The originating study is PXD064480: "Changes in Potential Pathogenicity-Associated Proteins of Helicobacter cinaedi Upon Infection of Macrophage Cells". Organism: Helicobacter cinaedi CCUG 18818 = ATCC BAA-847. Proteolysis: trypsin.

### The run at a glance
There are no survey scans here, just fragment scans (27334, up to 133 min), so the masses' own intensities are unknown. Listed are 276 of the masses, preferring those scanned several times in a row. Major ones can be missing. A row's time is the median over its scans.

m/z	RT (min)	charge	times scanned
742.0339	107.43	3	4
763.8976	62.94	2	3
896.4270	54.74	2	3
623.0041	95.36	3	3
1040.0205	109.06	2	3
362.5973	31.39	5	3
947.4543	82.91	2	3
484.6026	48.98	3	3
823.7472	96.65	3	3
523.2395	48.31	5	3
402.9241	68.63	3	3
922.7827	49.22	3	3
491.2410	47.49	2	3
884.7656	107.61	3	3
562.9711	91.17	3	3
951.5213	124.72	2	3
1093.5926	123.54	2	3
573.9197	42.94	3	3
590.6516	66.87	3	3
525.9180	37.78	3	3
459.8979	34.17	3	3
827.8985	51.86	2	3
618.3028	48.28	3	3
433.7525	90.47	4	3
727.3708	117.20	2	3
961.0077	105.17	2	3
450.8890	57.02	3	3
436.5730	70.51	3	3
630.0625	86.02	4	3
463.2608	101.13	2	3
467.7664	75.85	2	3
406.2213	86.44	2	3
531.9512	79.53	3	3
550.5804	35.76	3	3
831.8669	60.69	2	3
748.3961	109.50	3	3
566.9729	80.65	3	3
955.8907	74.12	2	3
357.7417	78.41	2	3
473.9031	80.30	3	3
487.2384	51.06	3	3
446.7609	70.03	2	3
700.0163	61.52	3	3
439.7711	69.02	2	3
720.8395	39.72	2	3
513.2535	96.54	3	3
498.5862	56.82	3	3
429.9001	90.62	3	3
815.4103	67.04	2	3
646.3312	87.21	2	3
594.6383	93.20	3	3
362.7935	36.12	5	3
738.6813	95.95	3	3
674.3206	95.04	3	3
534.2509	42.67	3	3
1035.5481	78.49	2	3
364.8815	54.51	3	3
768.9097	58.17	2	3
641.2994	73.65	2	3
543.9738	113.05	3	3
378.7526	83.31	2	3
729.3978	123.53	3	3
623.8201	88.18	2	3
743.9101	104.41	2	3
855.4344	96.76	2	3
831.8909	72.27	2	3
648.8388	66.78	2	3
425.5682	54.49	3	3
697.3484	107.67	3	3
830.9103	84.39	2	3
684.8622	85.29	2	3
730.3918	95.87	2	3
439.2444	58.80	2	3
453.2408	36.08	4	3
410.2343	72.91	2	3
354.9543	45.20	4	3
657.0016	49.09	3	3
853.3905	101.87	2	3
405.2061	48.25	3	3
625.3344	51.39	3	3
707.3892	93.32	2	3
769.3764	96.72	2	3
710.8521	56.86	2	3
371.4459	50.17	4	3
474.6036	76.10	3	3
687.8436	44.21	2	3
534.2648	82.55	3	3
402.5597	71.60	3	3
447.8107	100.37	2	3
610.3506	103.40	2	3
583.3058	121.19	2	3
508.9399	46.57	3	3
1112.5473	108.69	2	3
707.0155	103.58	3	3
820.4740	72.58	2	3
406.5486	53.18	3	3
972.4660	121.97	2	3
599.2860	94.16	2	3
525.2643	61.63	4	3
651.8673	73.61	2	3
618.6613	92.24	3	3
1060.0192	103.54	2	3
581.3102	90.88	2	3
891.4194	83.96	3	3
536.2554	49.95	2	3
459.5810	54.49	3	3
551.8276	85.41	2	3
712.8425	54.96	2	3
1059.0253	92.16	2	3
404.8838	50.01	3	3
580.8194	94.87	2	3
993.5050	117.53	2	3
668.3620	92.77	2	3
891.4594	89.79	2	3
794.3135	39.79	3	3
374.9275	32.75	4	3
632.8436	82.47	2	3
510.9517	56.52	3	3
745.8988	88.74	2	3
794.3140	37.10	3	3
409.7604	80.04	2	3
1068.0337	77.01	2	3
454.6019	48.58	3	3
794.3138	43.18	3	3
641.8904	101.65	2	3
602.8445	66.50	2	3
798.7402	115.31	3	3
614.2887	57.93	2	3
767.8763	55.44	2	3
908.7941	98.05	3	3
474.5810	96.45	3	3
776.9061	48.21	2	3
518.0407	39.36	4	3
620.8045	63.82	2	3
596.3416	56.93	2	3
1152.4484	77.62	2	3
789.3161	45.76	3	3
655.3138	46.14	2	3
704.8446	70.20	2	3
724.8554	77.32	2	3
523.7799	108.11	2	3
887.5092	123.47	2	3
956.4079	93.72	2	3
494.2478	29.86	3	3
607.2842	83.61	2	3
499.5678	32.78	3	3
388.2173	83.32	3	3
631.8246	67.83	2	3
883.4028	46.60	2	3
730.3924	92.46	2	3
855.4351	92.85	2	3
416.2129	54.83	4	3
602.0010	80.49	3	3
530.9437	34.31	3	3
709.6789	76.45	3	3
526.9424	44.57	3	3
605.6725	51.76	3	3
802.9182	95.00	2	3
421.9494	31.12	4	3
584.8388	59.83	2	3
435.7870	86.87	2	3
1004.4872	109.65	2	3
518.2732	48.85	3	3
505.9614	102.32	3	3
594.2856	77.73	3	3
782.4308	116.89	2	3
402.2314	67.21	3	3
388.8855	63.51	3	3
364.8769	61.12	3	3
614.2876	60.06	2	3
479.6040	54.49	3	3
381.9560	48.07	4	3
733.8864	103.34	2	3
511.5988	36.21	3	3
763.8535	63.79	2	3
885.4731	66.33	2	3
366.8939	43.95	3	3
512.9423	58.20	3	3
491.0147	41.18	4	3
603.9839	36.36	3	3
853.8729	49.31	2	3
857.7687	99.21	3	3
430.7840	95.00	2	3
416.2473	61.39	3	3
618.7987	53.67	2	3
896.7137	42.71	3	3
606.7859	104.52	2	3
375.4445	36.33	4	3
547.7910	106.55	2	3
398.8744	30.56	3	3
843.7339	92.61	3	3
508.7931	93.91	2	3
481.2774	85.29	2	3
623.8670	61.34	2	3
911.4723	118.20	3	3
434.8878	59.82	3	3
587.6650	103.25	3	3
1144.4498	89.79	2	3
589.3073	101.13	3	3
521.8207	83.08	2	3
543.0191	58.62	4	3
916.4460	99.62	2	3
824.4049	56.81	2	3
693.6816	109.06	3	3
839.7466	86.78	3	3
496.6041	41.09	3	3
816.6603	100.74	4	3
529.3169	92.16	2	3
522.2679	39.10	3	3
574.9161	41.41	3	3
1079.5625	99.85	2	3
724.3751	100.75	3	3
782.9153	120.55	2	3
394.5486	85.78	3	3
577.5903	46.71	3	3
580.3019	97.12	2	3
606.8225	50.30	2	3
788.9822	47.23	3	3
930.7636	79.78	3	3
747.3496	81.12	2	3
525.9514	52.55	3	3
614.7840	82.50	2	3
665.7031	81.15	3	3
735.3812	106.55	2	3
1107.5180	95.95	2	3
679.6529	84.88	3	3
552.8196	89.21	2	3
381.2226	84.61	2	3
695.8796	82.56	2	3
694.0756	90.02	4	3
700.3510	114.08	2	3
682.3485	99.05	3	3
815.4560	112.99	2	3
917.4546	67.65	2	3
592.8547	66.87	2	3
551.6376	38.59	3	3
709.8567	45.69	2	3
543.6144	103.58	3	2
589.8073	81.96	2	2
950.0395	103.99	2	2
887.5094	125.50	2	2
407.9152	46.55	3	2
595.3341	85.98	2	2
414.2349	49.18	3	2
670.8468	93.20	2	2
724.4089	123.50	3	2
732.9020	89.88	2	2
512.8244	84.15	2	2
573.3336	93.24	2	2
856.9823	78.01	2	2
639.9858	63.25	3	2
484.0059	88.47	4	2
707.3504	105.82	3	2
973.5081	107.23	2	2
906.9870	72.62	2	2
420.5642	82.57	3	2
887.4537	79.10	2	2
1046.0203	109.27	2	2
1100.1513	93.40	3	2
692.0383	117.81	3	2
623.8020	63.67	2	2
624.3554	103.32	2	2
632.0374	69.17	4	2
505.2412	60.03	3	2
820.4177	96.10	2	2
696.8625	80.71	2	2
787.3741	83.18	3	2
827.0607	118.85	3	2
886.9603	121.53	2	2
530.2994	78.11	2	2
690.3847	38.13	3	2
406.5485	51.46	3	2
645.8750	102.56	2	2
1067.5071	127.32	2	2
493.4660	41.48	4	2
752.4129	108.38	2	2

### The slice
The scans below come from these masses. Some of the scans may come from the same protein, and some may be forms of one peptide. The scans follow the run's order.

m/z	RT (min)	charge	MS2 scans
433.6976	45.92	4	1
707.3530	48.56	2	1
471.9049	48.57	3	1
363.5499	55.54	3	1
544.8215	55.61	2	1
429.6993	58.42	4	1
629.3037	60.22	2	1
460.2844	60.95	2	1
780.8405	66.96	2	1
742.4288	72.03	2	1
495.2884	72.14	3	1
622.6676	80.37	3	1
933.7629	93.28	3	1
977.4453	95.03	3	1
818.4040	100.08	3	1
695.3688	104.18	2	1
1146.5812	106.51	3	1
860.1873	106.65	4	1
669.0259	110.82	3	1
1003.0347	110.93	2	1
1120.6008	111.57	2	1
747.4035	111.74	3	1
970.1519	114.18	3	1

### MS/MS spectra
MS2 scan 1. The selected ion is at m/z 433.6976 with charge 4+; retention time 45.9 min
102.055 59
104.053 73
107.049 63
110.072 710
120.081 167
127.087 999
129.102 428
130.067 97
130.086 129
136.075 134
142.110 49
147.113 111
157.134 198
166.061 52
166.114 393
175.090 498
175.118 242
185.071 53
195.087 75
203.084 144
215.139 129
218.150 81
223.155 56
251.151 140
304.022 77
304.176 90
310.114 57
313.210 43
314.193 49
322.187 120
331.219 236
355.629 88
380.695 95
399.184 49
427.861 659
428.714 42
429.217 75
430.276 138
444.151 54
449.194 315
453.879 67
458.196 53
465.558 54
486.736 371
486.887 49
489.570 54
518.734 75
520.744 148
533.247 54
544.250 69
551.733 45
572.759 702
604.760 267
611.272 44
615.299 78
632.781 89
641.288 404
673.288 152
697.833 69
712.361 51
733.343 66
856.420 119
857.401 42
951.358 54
Peak labels:
175.118,y1 +R
331.219,y2 +R
166.114,y2++
380.695,y5++ +QWD
518.734,y7++ +M(+15.99)E
604.760,y9++ +GD
673.288,y10++ +H
449.194,y10+++
486.887,y11+++ +L
203.084,b2 +AM
313.210,y2-H2O
314.193,y2-NH3
429.217,y3-NH3
615.299,y4-NH3
486.736,y7-CH4SO++
572.759,y9-CH4SO++
641.288,y10-CH4SO++
185.071,b2-H2O
175.090,a2
310.114,internal HGD
322.187,internal ALH
102.055,imm. E
104.053,imm. M
110.072,imm. H
Shortlist:
#1 AMALHGDM(+15.99)EQWDRR	99%
Protein: ATP-dependent RNA helicase (deaD, A0AAI8QGY4)

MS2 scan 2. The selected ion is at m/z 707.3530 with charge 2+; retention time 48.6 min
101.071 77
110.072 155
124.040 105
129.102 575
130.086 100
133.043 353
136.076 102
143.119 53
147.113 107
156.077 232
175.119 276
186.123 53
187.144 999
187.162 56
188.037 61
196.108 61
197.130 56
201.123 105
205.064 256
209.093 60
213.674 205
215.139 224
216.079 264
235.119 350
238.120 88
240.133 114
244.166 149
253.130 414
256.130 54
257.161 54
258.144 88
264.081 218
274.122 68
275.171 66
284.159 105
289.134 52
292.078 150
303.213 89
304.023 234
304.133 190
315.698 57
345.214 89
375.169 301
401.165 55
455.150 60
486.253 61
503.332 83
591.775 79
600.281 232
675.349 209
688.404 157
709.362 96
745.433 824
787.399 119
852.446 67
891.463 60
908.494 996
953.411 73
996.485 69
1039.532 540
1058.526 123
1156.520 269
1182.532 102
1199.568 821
Peak labels:
175.119,y1 +R
303.213,y2 +K
503.332,y4 +SI
688.404,y6 +GQ
745.433,y7 +G
908.494,y8 +Y
1039.532,y9 +M
1199.568,y10 +C(+57.02)
600.281,y10++
215.139,b2 +TI
375.169,b3 +C(+57.02)
891.463,y8-NH3
1182.532,y10-NH3
591.775,y10-NH3++
197.130,b2-H2O
187.144,a2
201.123,internal SI
264.081,internal C(+57.02)M-CO
274.122,internal IC(+57.02)
292.078,internal C(+57.02)M
101.071,imm. Q
133.043,imm. C(cam)
136.076,imm. Y
Shortlist:
#1 TIC(+57.02)MYGGQSIKR	99%
Protein: ATP-dependent RNA helicase (deaD, A0AAI8QGY4)

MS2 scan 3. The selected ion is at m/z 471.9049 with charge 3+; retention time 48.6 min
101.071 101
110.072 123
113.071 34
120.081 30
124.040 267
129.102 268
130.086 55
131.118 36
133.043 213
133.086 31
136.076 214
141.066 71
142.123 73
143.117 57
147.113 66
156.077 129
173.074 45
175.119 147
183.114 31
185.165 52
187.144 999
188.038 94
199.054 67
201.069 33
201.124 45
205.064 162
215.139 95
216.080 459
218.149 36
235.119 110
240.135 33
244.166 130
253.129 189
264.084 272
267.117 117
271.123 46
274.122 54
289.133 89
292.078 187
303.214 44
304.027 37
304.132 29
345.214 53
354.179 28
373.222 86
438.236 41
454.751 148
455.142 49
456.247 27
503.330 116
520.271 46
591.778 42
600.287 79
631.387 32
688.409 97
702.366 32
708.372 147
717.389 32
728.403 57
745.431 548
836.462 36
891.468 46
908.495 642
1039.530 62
Same neutral mass as scan 2, in a different charge state and at about the same time. Shared peaks include that scan's y1, y2, y4, y6, y7, y8, y9 and y10++.
Peak labels:
175.119,y1 +R
303.214,y2 +K
503.330,y4 +SI
631.387,y5 +Q
688.409,y6 +G
745.431,y7 +G
373.222,y7++
908.495,y8 +Y
454.751,y8++
1039.530,y9 +M
520.271,y9++
600.287,y10++ +C(+57.02)
215.139,b2 +TI
728.403,y7-NH3
891.468,y8-NH3
591.778,y10-NH3++
187.144,a2
183.114,internal SI-H2O
201.124,internal SI
264.084,internal C(+57.02)M-CO
274.122,internal IC(+57.02)
292.078,internal C(+57.02)M
455.142,internal C(+57.02)MY
101.071,imm. Q
133.043,imm. C(cam)
136.076,imm. Y
Shortlist:
#1 TIC(+57.02)MYGGQSIKR	99%
Protein: ATP-dependent RNA helicase (deaD, A0AAI8QGY4)

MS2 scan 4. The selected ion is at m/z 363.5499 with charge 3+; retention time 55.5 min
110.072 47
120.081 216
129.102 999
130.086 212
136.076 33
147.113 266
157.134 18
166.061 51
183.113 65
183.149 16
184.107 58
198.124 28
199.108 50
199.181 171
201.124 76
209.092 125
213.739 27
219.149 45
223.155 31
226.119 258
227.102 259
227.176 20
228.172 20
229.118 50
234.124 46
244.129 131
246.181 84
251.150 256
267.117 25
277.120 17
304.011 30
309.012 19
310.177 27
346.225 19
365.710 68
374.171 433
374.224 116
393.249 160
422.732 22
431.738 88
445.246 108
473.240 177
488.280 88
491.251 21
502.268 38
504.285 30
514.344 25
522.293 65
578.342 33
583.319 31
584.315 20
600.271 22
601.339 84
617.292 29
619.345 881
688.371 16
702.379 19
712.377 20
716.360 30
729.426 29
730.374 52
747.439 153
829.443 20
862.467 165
Peak labels:
147.113,y1 +K
246.181,y2 +V
393.249,y3 +F
522.293,y4 +E
619.345,y5 +P
310.177,y5++
747.439,y6 +K
374.224,y6++
862.467,y7 +D
431.738,y7++
488.280,y8++ +L
227.176,b2 +IL
129.102,y1-H2O
130.086,y1-NH3
228.172,y2-H2O
504.285,y4-H2O
601.339,y5-H2O
729.426,y6-H2O
365.710,y6-NH3++
422.732,y7-H2O++
199.181,a2
199.108,internal PE-CO
201.124,internal LD-CO
209.092,internal PE-H2O
227.102,internal PE
229.118,internal LD
244.129,internal DK
277.120,internal EF
374.171,internal PEF
473.240,internal PEFV
502.268,internal KPEF
120.081,imm. F
Shortlist:
#1 ILDKPEFVK	99%
Protein: ATP-dependent RNA helicase (deaD, A0AAI8QGY4)

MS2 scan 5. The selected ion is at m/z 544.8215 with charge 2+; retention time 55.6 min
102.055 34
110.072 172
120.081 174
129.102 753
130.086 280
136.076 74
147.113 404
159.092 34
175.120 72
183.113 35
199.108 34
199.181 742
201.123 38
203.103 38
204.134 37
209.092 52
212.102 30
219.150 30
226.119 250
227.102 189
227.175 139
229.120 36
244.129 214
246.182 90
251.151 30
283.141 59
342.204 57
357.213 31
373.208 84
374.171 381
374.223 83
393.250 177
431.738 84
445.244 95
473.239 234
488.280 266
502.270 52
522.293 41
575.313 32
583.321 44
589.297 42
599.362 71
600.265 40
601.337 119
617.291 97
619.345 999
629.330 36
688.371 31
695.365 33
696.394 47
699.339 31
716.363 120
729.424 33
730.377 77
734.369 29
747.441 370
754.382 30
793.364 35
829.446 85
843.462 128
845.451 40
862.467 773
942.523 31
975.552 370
Same neutral mass as scan 4, in a different charge state and at about the same time. The peaks in common include scan 4's y3, y4, y5, y6, y6++, y7, y7++ and y8++.
Peak labels:
147.113,y1 +K
246.182,y2 +V
393.250,y3 +F
522.293,y4 +E
619.345,y5 +P
747.441,y6 +K
374.223,y6++
862.467,y7 +D
431.738,y7++
975.552,y8 +L
488.280,y8++
227.175,b2 +IL
342.204,b3 +D
696.394,b6 +KPE
843.462,b7 +F
942.523,b8 +V
129.102,y1-H2O
130.086,y1-NH3
601.337,y5-H2O
729.424,y6-H2O
199.181,a2
199.108,internal PE-CO
201.123,internal LD-CO
209.092,internal PE-H2O
227.102,internal PE
229.120,internal LD
244.129,internal DK
357.213,internal LDK
374.171,internal PEF
473.239,internal PEFV
502.270,internal KPEF
102.055,imm. E
120.081,imm. F
Shortlist:
#1 ILDKPEFVK	99%
Protein: ATP-dependent RNA helicase (deaD, A0AAI8QGY4)

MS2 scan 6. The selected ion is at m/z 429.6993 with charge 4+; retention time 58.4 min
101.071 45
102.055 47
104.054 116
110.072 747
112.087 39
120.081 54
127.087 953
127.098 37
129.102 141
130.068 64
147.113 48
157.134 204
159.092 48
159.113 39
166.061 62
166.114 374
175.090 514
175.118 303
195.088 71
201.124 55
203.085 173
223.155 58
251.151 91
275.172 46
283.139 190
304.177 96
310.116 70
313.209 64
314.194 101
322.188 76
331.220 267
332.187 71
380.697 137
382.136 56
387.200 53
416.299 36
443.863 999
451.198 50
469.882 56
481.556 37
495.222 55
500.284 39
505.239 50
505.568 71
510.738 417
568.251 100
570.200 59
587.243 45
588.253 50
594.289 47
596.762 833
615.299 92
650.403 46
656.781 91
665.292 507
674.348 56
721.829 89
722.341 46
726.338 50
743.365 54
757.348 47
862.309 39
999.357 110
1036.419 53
Compared with scan 1, this peptide measures about 15.99 Da lighter. The peaks in common include that scan's b2, y1, y2, y2++ and y5++. Moved by the same mass, divided by the ion's charge: that scan's y7++ to 510.738, y9++ to 596.762, y10++ to 665.292, y10+++ to 443.863, y11+++ to 481.556.
Peak labels:
175.118,y1 +R
331.220,y2 +R
166.114,y2++
380.697,y5++ +QWD
510.738,y7++ +ME
568.251,y8++ +D
596.762,y9++ +G
665.292,y10++ +H
443.863,y10+++
721.829,y11++ +L
481.556,y11+++
757.348,y12++ +A
505.239,y12+++
203.085,b2 +AM
313.209,y2-H2O
314.194,y2-NH3
615.299,y4-NH3
743.365,y5-NH3
588.253,y9-NH3++
656.781,y10-NH3++
175.090,a2
195.088,internal HG
223.155,internal LH-CO
251.151,internal LH
310.116,internal HGD
322.188,internal ALH
101.071,imm. Q
102.055,imm. E
104.054,imm. M
110.072,imm. H
112.087,imm. R-NH3
159.092,imm. W
Shortlist:
#1 AMALHGDMEQWDRR	99%
Protein: ATP-dependent RNA helicase (deaD, A0AAI8QGY4)

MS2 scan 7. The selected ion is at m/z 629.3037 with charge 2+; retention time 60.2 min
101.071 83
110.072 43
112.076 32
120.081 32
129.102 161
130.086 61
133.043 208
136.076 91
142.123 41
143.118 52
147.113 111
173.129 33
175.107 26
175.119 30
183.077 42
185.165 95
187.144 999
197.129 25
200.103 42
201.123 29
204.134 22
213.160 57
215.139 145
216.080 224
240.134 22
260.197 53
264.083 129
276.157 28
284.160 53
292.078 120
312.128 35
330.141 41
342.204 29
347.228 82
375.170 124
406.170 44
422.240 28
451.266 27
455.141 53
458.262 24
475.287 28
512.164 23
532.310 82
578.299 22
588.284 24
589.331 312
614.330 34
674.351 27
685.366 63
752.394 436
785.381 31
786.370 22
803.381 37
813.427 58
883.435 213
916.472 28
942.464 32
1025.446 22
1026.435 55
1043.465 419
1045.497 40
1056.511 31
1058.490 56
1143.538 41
Against scan 2, the neutral mass is about 156.10 Da lighter. The peaks in common include scan 2's b2 and b3. Moved by the same mass: scan 2's y2 to 147.113 (y1 here), y4 to 347.228 (y3 here), y6 to 532.310 (y5 here), y7 to 589.331 (y6 here), y8 to 752.394 (y7 here).
Peak labels:
147.113,y1 +K
260.197,y2 +I
347.228,y3 +S
475.287,y4 +Q
532.310,y5 +G
589.331,y6 +G
752.394,y7 +Y
883.435,y8 +M
1043.465,y9 +C(+57.02)
215.139,b2 +TI
375.170,b3 +C(+57.02)
129.102,y1-H2O
130.086,y1-NH3
458.262,y4-NH3
1025.446,y9-H2O
1026.435,y9-NH3
197.129,b2-H2O
187.144,a2
264.083,internal C(+57.02)M-CO
292.078,internal C(+57.02)M
330.141,internal GGQS
406.170,internal YGGQ
455.141,internal C(+57.02)MY
512.164,internal C(+57.02)MYG
101.071,imm. Q
133.043,imm. C(cam)
136.076,imm. Y
Shortlist:
#1 TIC(+57.02)MYGGQSIK	99%
Protein: ATP-dependent RNA helicase (deaD, A0AAI8QGY4)
Likely interfering peptide: LSNEQAYYLR/2 at m/z 628.82, with y1 175.119, b2 201.123, y3 451.266, y4 614.330, y5 685.366, y6 813.427, y7 942.464, y8 1056.511, y9 1143.538

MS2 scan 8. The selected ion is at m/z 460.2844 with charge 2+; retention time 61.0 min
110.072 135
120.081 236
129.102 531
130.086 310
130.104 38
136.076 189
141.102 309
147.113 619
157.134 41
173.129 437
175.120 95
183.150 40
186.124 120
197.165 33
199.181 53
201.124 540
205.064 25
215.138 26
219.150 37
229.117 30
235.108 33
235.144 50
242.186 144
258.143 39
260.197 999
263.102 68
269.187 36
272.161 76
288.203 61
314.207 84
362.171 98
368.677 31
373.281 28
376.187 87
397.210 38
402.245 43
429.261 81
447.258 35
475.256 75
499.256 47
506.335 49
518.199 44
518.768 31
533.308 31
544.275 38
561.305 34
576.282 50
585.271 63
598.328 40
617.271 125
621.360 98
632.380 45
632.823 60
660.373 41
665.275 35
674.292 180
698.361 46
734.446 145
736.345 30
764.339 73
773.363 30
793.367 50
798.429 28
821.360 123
Peak labels:
147.113,y1 +K
260.197,y2 +I
263.102,b2 +DF
362.171,b3 +V
475.256,b4 +L
660.373,b6 +KG
129.102,y1-H2O
130.086,y1-NH3
242.186,y2-H2O
235.108,a2
447.258,a4
632.380,a6
120.081,imm. F
130.104,y1-H2O isotope
Shortlist:
#1 DFVLKGIK	55%
#2 anything else	45%
Protein: ATP-dependent RNA helicase (deaD, A0AAI8QGY4), if the peptide is right

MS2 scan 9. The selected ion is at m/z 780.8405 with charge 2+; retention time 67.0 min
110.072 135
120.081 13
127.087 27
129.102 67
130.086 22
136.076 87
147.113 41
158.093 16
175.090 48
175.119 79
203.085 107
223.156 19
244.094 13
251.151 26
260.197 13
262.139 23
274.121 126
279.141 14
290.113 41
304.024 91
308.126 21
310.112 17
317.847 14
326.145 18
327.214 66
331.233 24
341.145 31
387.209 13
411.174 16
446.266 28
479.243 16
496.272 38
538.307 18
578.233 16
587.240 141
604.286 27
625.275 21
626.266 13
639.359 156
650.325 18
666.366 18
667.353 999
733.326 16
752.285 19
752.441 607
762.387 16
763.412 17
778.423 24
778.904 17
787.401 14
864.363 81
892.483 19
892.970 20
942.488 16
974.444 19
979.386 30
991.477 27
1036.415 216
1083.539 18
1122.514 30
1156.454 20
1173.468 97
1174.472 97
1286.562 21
Peak labels:
175.119,y1 +R
604.286,y4 +QWD
733.326,y5 +E
864.363,y6 +M
979.386,y7 +D
1036.415,y8 +G
1173.468,y9 +H
587.240,y9++
1286.562,y10 +L
203.085,b2 +AM
274.121,b3 +A
387.209,b4 +L
158.093,y1-NH3
1156.454,y9-NH3
578.233,y9-H2O++
175.090,a2
310.112,internal HGD
110.072,imm. H
1174.472,y9 isotope
Shortlist:
#1 AMALHGDMEQWDR selected as M+1	99%
Protein: ATP-dependent RNA helicase (deaD, A0AAI8QGY4)

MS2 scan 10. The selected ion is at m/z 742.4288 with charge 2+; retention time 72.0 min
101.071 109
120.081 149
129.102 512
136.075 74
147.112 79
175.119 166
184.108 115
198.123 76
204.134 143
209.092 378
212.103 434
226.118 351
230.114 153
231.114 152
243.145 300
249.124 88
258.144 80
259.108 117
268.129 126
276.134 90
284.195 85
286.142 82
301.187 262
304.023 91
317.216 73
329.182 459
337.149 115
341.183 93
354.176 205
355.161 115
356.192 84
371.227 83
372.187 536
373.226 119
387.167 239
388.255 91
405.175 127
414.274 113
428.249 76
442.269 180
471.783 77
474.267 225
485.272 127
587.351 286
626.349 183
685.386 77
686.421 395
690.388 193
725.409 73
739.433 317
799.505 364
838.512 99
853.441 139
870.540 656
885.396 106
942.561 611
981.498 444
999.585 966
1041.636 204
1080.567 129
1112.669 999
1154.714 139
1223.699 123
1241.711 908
Peak labels:
175.119,y1 +R
474.267,y4 +TPT
587.351,y5 +I
686.421,y6 +V
799.505,y7 +L
870.540,y8 +A
999.585,y9 +E
1112.669,y10 +I
1241.711,y11 +E
243.145,b2 +NK
372.187,b3 +E
485.272,b4 +I
356.192,y3-NH3
1223.699,y11-H2O
226.118,b2-NH3
354.176,b3-H2O
355.161,b3-NH3
258.144,internal KE
284.195,internal ALV
371.227,internal KEI
Shortlist:
#1 NKEIEALVITPTR	99%
Protein: ATP-dependent RNA helicase (deaD, A0AAI8QGY4)
Likely interfering peptide: ASAVIVPDKTIAIGK/2 at m/z 741.95, with y1 147.112, y2 204.134, b3 230.114, y3 317.216, b4 329.182, y4 388.255, b5 442.269, y9 942.561, y10 1041.636, y11 1154.714

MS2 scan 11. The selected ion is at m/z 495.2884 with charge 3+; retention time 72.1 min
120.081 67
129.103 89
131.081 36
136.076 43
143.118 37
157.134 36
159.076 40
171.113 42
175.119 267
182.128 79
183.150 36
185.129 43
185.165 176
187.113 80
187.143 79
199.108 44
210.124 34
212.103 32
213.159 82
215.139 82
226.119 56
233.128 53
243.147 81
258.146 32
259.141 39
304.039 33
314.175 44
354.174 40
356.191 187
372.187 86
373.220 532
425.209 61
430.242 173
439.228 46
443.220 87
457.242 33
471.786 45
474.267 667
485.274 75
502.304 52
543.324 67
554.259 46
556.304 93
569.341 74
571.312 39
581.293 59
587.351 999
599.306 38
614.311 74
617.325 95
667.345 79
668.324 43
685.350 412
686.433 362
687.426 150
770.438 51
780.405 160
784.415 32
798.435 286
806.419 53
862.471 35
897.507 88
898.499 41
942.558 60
The same neutral mass as scan 10, at another charge and at about the same time. Recurring here: scan 10's b2, b3, b4, y1, y4 and y5.
Peak labels:
175.119,y1 +R
373.220,y3 +PT
187.113,y3++
474.267,y4 +T
587.351,y5 +I
243.147,b2 +NK
372.187,b3 +E
485.274,b4 +I
614.311,b5 +E
685.350,b6 +A
798.435,b7 +L
897.507,b8 +V
259.141,y2-NH3
356.191,y3-NH3
457.242,y4-NH3
569.341,y5-H2O
226.119,b2-NH3
354.174,b3-H2O
667.345,b6-H2O
668.324,b6-NH3
770.438,a7
157.134,internal AL-CO
171.113,internal TP-CO
185.129,internal AL
185.165,internal LV-CO
187.143,internal IT-CO
199.108,internal TP
213.159,internal LV
215.139,internal IT
258.146,internal KE
Shortlist:
#1 NKEIEALVITPTR	99%
Protein: ATP-dependent RNA helicase (deaD, A0AAI8QGY4)

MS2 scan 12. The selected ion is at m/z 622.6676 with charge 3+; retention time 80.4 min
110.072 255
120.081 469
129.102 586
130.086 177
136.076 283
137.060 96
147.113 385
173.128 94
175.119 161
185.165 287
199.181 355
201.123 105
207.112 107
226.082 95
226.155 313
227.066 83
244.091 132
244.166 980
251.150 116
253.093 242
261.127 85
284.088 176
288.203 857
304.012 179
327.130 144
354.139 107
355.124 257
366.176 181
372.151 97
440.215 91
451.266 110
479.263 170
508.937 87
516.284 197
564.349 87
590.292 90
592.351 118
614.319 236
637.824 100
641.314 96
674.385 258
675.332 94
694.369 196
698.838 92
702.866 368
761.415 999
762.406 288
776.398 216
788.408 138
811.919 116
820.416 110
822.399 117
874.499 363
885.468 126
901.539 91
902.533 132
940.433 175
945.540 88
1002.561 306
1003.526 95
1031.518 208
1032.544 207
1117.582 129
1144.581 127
Peak labels:
147.113,y1 +K
244.166,y2 +P
516.284,y9++
637.824,y11++ +QN(+0.98)
694.369,y12++ +L
508.937,y13+++ +H
820.416,y14++ +D
479.263,b4
592.351,b5 +L
702.866,b12++
776.398,b13++ +F
811.919,b14++ +A
129.102,y1-H2O
130.086,y1-NH3
226.155,y2-H2O
1031.518,b9-NH3
199.181,a2
451.266,a4
564.349,a5
366.176,internal LDH
110.072,imm. H
120.081,imm. F
Shortlist:
#1 LLDHLQN(+0.98)GRIENFAPK	75%
#2 LLDHLQNGRIEN(+0.98)FAPK	20%
The peaks do not settle the modification site.
Protein: ATP-dependent RNA helicase (deaD, A0AAI8QGY4)

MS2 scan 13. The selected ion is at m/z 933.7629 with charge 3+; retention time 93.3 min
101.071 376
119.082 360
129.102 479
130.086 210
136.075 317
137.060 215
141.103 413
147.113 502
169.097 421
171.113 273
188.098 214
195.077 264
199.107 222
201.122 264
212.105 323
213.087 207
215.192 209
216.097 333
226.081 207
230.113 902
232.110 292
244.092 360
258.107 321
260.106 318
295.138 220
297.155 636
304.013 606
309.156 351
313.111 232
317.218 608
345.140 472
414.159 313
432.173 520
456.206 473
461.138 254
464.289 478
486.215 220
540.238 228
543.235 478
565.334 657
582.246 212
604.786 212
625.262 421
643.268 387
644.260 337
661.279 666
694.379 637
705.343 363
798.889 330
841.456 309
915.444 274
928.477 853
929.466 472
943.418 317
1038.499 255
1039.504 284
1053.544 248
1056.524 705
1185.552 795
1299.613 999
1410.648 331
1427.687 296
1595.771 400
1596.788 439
Peak labels:
147.113,y1 +K
317.218,y3 +GL
464.289,y4 +F
565.334,y5 +T
694.379,y6 +E
928.477,y8 +SF
1299.613,y11 +NEQ
1427.687,y12 +Q
1595.771,y14 +PA
230.113,b2 +TQ
345.140,b3 +D
432.173,b4 +S
661.279,b6 +QT
129.102,y1-H2O
130.086,y1-NH3
1039.504,y9-NH3
1410.648,y12-NH3
705.343,y12-H2O++
212.105,b2-H2O
213.087,b2-NH3
414.159,b4-H2O
643.268,b6-H2O
141.103,internal PA-CO
169.097,internal PA
171.113,internal GL
199.107,internal TP
216.097,internal SQ
244.092,internal QD
258.107,internal QE
297.155,internal PAQ
456.206,internal PTQE
540.238,internal PAQNE
101.071,imm. Q
1596.788,y14 isotope
Shortlist:
#1 TQDSQTPTQESPAQNEQSFETFGLK selected as M+1	98%
Protein: ATP-dependent RNA helicase (deaD, A0AAI8QGY4)

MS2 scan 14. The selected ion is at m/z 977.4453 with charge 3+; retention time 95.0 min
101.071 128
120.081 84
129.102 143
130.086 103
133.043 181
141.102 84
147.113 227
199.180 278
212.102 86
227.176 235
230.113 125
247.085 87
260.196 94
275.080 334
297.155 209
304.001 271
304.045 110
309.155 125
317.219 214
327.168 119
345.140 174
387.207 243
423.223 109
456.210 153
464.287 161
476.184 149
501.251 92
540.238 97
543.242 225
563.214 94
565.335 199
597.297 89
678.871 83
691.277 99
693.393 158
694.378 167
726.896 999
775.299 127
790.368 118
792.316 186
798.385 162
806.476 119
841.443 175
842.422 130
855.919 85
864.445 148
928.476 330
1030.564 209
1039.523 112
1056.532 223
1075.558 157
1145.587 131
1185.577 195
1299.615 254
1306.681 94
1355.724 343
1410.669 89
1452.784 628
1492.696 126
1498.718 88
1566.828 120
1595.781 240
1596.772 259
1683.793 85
Peak labels:
147.113,y1 +K
260.196,y2 +L
317.219,y3 +G
464.287,y4 +F
565.335,y5 +T
694.378,y6 +E
841.443,y7 +F
928.476,y8 +S
1056.532,y9 +Q
1185.577,y10 +E
1299.615,y11 +N
1498.718,y13 +AQ
1595.781,y14 +P
798.385,y14++
476.184,b4
563.214,b5 +S
691.277,b6 +Q
792.316,b7 +T
129.102,y1-H2O
130.086,y1-NH3
1039.523,y9-NH3
1410.669,y12-NH3
775.299,b7-NH3
297.155,internal PAQ
309.155,internal QTP-H2O
327.168,internal QTP
345.140,internal TQD
456.210,internal PTQE
540.238,internal PAQNE
543.242,internal PTQES
101.071,imm. Q
120.081,imm. F
1596.772,y14 isotope
Shortlist:
#1 MTQDSQTPTQESPAQNEQSFETFGLK selected as M+1	99%
Protein: ATP-dependent RNA helicase (deaD, A0AAI8QGY4)

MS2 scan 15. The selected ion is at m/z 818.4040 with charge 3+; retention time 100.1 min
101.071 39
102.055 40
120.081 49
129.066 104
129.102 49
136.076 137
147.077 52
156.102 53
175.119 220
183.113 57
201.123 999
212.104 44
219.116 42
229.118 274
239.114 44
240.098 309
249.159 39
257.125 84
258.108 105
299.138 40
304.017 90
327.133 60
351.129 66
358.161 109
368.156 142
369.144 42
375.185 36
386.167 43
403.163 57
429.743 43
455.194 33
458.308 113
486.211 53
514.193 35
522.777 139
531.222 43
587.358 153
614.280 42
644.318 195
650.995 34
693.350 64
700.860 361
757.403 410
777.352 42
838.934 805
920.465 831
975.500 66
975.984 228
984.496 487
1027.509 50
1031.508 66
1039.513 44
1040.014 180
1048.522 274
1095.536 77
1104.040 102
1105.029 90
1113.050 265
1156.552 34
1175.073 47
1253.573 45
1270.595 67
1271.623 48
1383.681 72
Peak labels:
175.119,y1 +R
458.308,y4 +AIV
429.743,y7++ +RDE
522.777,y9++ +GE
644.318,y11++ +NE
700.860,y12++ +I
757.403,y13++ +I
838.934,y14++ +Y
920.465,y15++ +Y
984.496,y16++ +Q
1048.522,y17++ +Q
1113.050,y18++ +E
229.118,b2 +DI
358.161,b3 +E
614.280,b5 +QQ
1027.509,y9-NH3
1156.552,y10-NH3
1270.595,y11-NH3
1383.681,y12-NH3
975.984,y16-NH3++
1039.513,y17-H2O++
1040.014,y17-NH3++
1104.040,y18-H2O++
201.123,a2
240.098,internal EQ-H2O
257.125,internal QQ
258.108,internal EQ
299.138,internal YY-CO
327.133,internal YY
368.156,internal EQQ-H2O
386.167,internal EQQ
455.194,internal QYY
101.071,imm. Q
102.055,imm. E
136.076,imm. Y
Shortlist:
#1 DIEQQYYIINEGERDEAIVR	99%
Protein: ATP-dependent RNA helicase (deaD, A0AAI8QGY4)

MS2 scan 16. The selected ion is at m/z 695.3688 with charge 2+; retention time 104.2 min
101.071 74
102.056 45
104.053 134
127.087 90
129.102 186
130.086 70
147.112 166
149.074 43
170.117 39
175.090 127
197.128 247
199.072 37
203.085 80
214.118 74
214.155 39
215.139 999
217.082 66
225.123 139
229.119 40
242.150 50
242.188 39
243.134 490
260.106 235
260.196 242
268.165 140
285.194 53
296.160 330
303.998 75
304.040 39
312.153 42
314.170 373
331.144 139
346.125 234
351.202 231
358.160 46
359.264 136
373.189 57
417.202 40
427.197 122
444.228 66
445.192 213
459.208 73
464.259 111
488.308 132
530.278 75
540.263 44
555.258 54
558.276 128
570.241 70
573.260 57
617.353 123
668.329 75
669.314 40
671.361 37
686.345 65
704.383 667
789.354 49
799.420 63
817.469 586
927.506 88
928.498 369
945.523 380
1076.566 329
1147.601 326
Peak labels:
147.112,y1 +K
260.196,y2 +L
359.264,y3 +V
488.308,y4 +E
617.353,y5 +E
704.383,y6 +S
817.469,y7 +I
945.523,y8 +Q
1076.566,y9 +M
1147.601,y10 +A
243.134,b2 +EL
314.170,b3 +A
129.102,y1-H2O
130.086,y1-NH3
242.188,y2-H2O
927.506,y8-H2O
928.498,y8-NH3
464.259,y8-H2O++
530.278,y9-NH3++
225.123,b2-H2O
296.160,b3-H2O
427.197,b4-H2O
555.258,b5-H2O
102.056,a1
215.139,a2
175.090,internal AM-CO
199.072,internal SE-H2O
203.085,internal AM
214.155,internal QI-CO
217.082,internal SE
229.119,internal EV
242.150,internal QI
260.106,internal MQ
331.144,internal AMQ
346.125,internal SEE
358.160,internal EEV
373.189,internal MQI
444.228,internal LAMQ
445.192,internal SEEV
459.208,internal ISEE
101.071,imm. Q
104.053,imm. M
Shortlist:
#1 ELAMQISEEVLK	99%
Protein: ATP-dependent RNA helicase (deaD, A0AAI8QGY4)

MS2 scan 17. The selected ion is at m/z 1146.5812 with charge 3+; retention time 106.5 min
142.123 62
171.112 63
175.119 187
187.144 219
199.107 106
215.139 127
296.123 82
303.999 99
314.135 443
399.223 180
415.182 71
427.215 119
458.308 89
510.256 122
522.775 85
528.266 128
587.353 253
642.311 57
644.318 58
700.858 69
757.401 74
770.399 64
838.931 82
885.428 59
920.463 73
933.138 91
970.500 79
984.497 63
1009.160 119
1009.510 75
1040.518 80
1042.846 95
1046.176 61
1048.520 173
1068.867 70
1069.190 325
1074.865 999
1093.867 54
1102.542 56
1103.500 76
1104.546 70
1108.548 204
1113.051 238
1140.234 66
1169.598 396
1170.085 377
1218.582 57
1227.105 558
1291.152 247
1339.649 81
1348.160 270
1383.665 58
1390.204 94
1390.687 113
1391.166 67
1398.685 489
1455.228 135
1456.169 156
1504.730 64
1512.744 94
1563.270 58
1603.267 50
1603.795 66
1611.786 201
Peak labels:
175.119,y1 +R
458.308,y4 +AIV
587.353,y5 +E
522.775,y9++
644.318,y11++ +NE
700.858,y12++ +I
757.401,y13++ +I
838.931,y14++ +Y
920.463,y15++ +Y
984.497,y16++ +Q
1048.520,y17++ +Q
1113.051,y18++ +E
1169.598,y19++ +I
1227.105,y20++ +D
1291.152,y21++ +K
1348.160,y22++ +N
1398.685,y23++ +T
1455.228,y24++ +I
1512.744,y25++ +D
1563.270,y26++ +T
1611.786,y27++ +P
1074.865,y27+++
1108.548,y28+++ +T
215.139,b2 +IT
528.266,b5 +PTD
970.500,y8-NH3
1383.665,y12-NH3
1104.546,y18-NH3++
1218.582,y20-NH3++
1339.649,y22-NH3++
1390.204,y23-NH3++
1603.267,y27-NH3++
510.256,b5-H2O
187.144,a2
1140.234,precursor-H2O+++
171.112,internal TP-CO
199.107,internal TP
296.123,internal PTD-H2O
314.135,internal PTD
415.182,internal TPTD
427.215,internal PTDI
642.311,internal PTDITN
Shortlist:
#1 ITPTDITNKDIEQQYYIINEGERDEAIVR selected as M+1	99%
Protein: ATP-dependent RNA helicase (deaD, A0AAI8QGY4)

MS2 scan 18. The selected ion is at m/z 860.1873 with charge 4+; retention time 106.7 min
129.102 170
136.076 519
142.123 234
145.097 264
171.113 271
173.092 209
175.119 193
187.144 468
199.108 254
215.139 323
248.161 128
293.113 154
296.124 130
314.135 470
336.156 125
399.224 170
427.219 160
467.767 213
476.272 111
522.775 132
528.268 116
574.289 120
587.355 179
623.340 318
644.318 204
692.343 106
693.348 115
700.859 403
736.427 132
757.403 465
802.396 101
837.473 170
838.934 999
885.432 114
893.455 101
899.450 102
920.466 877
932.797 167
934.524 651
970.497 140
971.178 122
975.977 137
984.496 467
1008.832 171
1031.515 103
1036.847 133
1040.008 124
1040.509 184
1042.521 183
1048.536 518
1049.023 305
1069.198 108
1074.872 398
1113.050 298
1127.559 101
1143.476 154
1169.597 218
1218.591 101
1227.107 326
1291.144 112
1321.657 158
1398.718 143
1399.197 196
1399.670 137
Peak labels:
175.119,y1 +R
587.355,y5
522.775,y9++
644.318,y11++ +NE
700.859,y12++ +I
757.403,y13++ +I
838.934,y14++ +Y
920.466,y15++ +Y
984.496,y16++ +Q
1048.536,y17++ +Q
1113.050,y18++ +E
1169.597,y19++ +I
1227.107,y20++ +D
1291.144,y21++ +K
932.797,y23+++ +TN
970.497,y24+++ +I
1008.832,y25+++ +D
1042.521,y26+++ +T
1074.872,y27+++ +P
215.139,b2 +IT
528.268,b5 +PTD
692.343,y12-NH3++
975.977,y16-NH3++
1040.008,y17-NH3++
1218.591,y20-NH3++
623.340,b6-H2O
187.144,a2
171.113,internal TP-CO
199.108,internal TP
296.124,internal PTD-H2O
314.135,internal PTD
427.219,internal PTDI
136.076,imm. Y
1040.509,y17-NH3++ isotope
Shortlist:
#1 ITPTDITNKDIEQQYYIINEGERDEAIVR selected as M+1	95%
Protein: ATP-dependent RNA helicase (deaD, A0AAI8QGY4)

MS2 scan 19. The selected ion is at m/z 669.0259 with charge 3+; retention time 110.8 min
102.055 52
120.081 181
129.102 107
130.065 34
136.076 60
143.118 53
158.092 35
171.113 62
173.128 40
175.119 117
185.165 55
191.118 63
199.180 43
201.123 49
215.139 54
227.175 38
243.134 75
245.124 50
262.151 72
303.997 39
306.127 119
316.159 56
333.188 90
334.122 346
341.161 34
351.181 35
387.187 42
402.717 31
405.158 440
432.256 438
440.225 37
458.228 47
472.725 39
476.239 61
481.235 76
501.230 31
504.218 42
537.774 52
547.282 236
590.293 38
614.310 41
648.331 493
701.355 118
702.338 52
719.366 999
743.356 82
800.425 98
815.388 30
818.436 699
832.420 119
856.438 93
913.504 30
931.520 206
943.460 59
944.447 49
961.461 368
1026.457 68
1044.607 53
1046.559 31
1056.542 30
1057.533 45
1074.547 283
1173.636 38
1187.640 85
Peak labels:
175.119,y1 +R
262.151,y2 +S
333.188,y3 +A
432.256,y4 +V
547.282,y5 +D
648.331,y6 +T
719.366,y7 +A
818.436,y8 +V
931.520,y9 +L
1044.607,y10 +L
1173.636,y11 +E
590.293,b5
832.420,b7 +EI
961.461,b8 +E
481.235,b8++
1074.547,b9 +L
537.774,b9++
1187.640,b10 +L
158.092,y1-NH3
245.124,y2-NH3
316.159,y3-NH3
701.355,y7-H2O
702.338,y7-NH3
351.181,y7-H2O++
800.425,y8-H2O
913.504,y9-H2O
815.388,b7-NH3
943.460,b8-H2O
472.725,b8-NH3++
1056.542,b9-H2O
191.118,a2
143.118,internal VA-CO
171.113,internal VA
199.180,internal LL-CO
215.139,internal EI-CO
227.175,internal LL
243.134,internal EI
387.187,internal VATD
501.230,internal KENE
102.055,imm. E
120.081,imm. F
Shortlist:
#1 AFKENEIELLVATDVASR	99%
Protein: ATP-dependent RNA helicase (deaD, A0AAI8QGY4)

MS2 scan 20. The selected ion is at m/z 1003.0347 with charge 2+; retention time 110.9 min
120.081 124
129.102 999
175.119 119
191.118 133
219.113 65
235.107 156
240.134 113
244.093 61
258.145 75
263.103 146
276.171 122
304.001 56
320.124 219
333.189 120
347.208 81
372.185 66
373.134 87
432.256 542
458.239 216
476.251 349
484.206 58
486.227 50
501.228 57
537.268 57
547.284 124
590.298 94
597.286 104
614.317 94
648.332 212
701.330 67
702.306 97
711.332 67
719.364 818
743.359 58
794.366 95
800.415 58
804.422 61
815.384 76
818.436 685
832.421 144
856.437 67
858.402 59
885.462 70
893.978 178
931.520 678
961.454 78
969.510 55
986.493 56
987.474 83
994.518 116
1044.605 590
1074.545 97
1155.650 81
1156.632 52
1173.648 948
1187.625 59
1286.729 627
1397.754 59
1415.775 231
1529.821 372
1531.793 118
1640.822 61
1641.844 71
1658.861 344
The same neutral mass as scan 19, at another charge and at about the same time. Shared peaks include scan 19's y4, y5, y6, y7, y8, y9, y10 and y11.
Peak labels:
175.119,y1 +R
333.189,y3 +AS
432.256,y4 +V
547.284,y5 +D
648.332,y6 +T
719.364,y7 +A
818.436,y8 +V
931.520,y9 +L
1044.605,y10 +L
1173.648,y11 +E
1286.729,y12 +I
1415.775,y13 +E
1529.821,y14 +N
1658.861,y15 +E
893.978,y16++ +K
219.113,b2 +AF
347.208,b3 +K
476.251,b4 +E
590.298,b5 +N
832.421,b7 +EI
961.454,b8 +E
1074.545,b9 +L
1187.625,b10 +L
1397.754,y13-H2O
1641.844,y15-NH3
885.462,y16-NH3++
458.239,b4-H2O
701.330,b6-H2O
702.306,b6-NH3
191.118,a2
804.422,a7
994.518,precursor-NH3++
240.134,internal KE-H2O
244.093,internal EN
258.145,internal KE
276.171,internal FK
372.185,internal KEN
373.134,internal ENE
501.228,internal KENE
120.081,imm. F
Shortlist:
#1 AFKENEIELLVATDVASR	99%
Protein: ATP-dependent RNA helicase (deaD, A0AAI8QGY4)

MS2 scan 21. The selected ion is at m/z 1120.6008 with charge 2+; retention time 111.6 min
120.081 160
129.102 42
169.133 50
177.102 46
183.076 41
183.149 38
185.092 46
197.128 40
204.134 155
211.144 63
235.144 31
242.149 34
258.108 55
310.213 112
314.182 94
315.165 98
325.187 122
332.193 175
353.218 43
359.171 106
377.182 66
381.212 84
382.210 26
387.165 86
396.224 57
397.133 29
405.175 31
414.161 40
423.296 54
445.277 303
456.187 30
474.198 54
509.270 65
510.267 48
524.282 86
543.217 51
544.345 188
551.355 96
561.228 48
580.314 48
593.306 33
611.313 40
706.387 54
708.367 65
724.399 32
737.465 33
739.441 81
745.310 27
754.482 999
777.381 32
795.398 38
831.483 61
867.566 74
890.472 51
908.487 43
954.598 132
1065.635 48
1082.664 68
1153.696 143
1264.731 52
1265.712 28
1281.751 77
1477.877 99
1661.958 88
Peak labels:
204.134,y2 +GK
332.193,y3 +Q
445.277,y4 +L
544.345,y5 +V
754.482,y7 +PI
867.566,y8 +I
954.598,y9 +S
1082.664,y10 +Q
1153.696,y11 +A
1281.751,y12 +Q
1477.877,y14 +PV
739.441,y14++
1661.958,y16 +PS
831.483,y16++
258.108,b3 +EAG
405.175,b4 +F
129.102,y1-H2O
314.182,y3-H2O
315.165,y3-NH3
1065.635,y10-NH3
1264.731,y12-NH3
183.076,b2-H2O
387.165,b4-H2O
474.198,b5-H2O
561.228,b6-H2O
745.310,b8-H2O
377.182,a4
169.133,internal PV-CO
183.149,internal IP-CO
185.092,internal SP
197.128,internal PV
211.144,internal IP
242.149,internal LQ
310.213,internal PIV
325.187,internal PVQ
381.212,internal PSPV
396.224,internal PVQA
423.296,internal IPIV
509.270,internal PSPVQ
524.282,internal PVQAQ
551.355,internal PIVLQ
611.313,internal PVQAQS
120.081,imm. F
Shortlist:
#1 EAGFSSPSPVQAQSIPIVLQGK	99%
Protein: ATP-dependent RNA helicase (deaD, A0AAI8QGY4)

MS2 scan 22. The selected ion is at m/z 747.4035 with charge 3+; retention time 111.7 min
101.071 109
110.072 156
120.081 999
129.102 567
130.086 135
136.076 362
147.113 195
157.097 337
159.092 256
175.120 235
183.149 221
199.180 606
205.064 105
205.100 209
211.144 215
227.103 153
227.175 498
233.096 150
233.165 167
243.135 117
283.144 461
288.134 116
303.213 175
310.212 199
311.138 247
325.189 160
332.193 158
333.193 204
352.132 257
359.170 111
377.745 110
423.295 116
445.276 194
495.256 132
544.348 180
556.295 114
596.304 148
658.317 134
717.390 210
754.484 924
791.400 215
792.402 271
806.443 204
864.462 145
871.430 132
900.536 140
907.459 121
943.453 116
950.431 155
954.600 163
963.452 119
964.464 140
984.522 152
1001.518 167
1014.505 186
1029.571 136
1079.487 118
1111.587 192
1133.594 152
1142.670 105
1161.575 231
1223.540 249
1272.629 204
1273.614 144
The same neutral mass as scan 21, in a different charge state and at about the same time. Recurring here: scan 21's y3, y4, y5, y7 and y9.
Peak labels:
147.113,y1 +K
332.193,y3 +QG
445.276,y4 +L
544.348,y5 +V
754.484,y7 +PI
377.745,y7++
954.600,y9 +SI
129.102,y1-H2O
130.086,y1-NH3
310.212,internal PIV
325.189,internal PVQ
423.295,internal IPIV
101.071,imm. Q
120.081,imm. F
Shortlist:
#1 EAGFSSPSPVQAQSIPIVLQGK	90%
Protein: ATP-dependent RNA helicase (deaD, A0AAI8QGY4)

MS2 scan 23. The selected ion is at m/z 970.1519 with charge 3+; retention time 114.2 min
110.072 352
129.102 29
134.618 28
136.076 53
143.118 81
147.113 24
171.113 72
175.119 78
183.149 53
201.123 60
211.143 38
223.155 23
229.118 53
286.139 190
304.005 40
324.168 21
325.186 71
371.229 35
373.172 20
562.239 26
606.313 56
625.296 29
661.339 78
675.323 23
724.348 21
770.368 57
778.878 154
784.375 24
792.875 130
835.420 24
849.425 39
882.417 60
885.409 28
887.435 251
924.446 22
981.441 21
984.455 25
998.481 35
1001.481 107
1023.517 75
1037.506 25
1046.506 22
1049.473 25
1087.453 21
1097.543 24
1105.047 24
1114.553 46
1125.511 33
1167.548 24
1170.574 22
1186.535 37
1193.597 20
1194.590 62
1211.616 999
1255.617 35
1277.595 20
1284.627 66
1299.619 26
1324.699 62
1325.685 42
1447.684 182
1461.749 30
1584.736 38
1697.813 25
Peak labels:
175.119,y1 +R
661.339,y5
887.435,y7 +PE
1001.481,y8 +N
1114.553,y9 +L
1211.616,y10 +P
606.313,y10++
1324.699,y11 +I
1461.749,y12 +H
1105.047,y18++
1255.617,y21++ +SDV
171.113,b2 +GL
286.139,b3 +D
924.446,b9
1023.517,b10 +V
1170.574,b11 +F
1284.627,b12 +N
1447.684,b13 +Y
724.348,b13++
1584.736,b14 +H
792.875,b14++
1697.813,b15 +I
849.425,b15++
984.455,y8-NH3
1097.543,y9-NH3
1193.597,y10-H2O
1194.590,y10-NH3
784.375,b14-NH3++
143.118,a2
183.149,internal IP-CO
201.123,internal IS
211.143,internal IP
229.118,internal LD
324.168,internal VSH
325.186,internal PLN
562.239,internal FNYH
110.072,imm. H
136.076,imm. Y
Shortlist:
#1 GLDISDVSHVFNYHIPLNPESYVHR	99%
Protein: ATP-dependent RNA helicase (deaD, A0AAI8QGY4)

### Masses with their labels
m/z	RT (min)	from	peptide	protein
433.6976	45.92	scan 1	AMALHGDM(+15.99)EQWDRR	deaD
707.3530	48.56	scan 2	TIC(+57.02)MYGGQSIKR	deaD
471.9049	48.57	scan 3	TIC(+57.02)MYGGQSIKR	deaD
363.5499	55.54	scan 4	ILDKPEFVK	deaD
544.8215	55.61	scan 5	ILDKPEFVK	deaD
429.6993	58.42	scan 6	AMALHGDMEQWDRR	deaD
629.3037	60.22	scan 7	TIC(+57.02)MYGGQSIK	deaD
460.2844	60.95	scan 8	DFVLKGIK (uncertain)	deaD, if the peptide is right
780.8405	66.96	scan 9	AMALHGDMEQWDR selected as M+1	deaD
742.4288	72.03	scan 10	NKEIEALVITPTR	deaD
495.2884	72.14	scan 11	NKEIEALVITPTR	deaD
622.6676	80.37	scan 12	LLDHLQN(+0.98)GRIENFAPK (site uncertain)	deaD
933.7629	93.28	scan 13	TQDSQTPTQESPAQNEQSFETFGLK selected as M+1	deaD
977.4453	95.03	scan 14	MTQDSQTPTQESPAQNEQSFETFGLK selected as M+1	deaD
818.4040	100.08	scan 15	DIEQQYYIINEGERDEAIVR	deaD
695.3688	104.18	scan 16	ELAMQISEEVLK	deaD
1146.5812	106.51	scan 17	ITPTDITNKDIEQQYYIINEGERDEAIVR selected as M+1	deaD
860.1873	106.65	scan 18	ITPTDITNKDIEQQYYIINEGERDEAIVR selected as M+1	deaD
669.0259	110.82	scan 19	AFKENEIELLVATDVASR	deaD
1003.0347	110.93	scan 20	AFKENEIELLVATDVASR	deaD
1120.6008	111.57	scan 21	EAGFSSPSPVQAQSIPIVLQGK	deaD
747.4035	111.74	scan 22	EAGFSSPSPVQAQSIPIVLQGK	deaD
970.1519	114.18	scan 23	GLDISDVSHVFNYHIPLNPESYVHR	deaD

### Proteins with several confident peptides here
- Scans 1, 2, 3, 4, 5, 6, 7, 9, 10, 11, 12, 13, 14, 15, 16, 17, 18, 19, 20, 21, 22 and 23: 15 peptides of ATP-dependent RNA helicase (deaD, A0AAI8QGY4). These scans cover residues 1-26, 35-56, 83-107, 116-127, 146-161, 211-248, 282-295 and 300-342 of its 513 residues. Scan 8 may belong here too.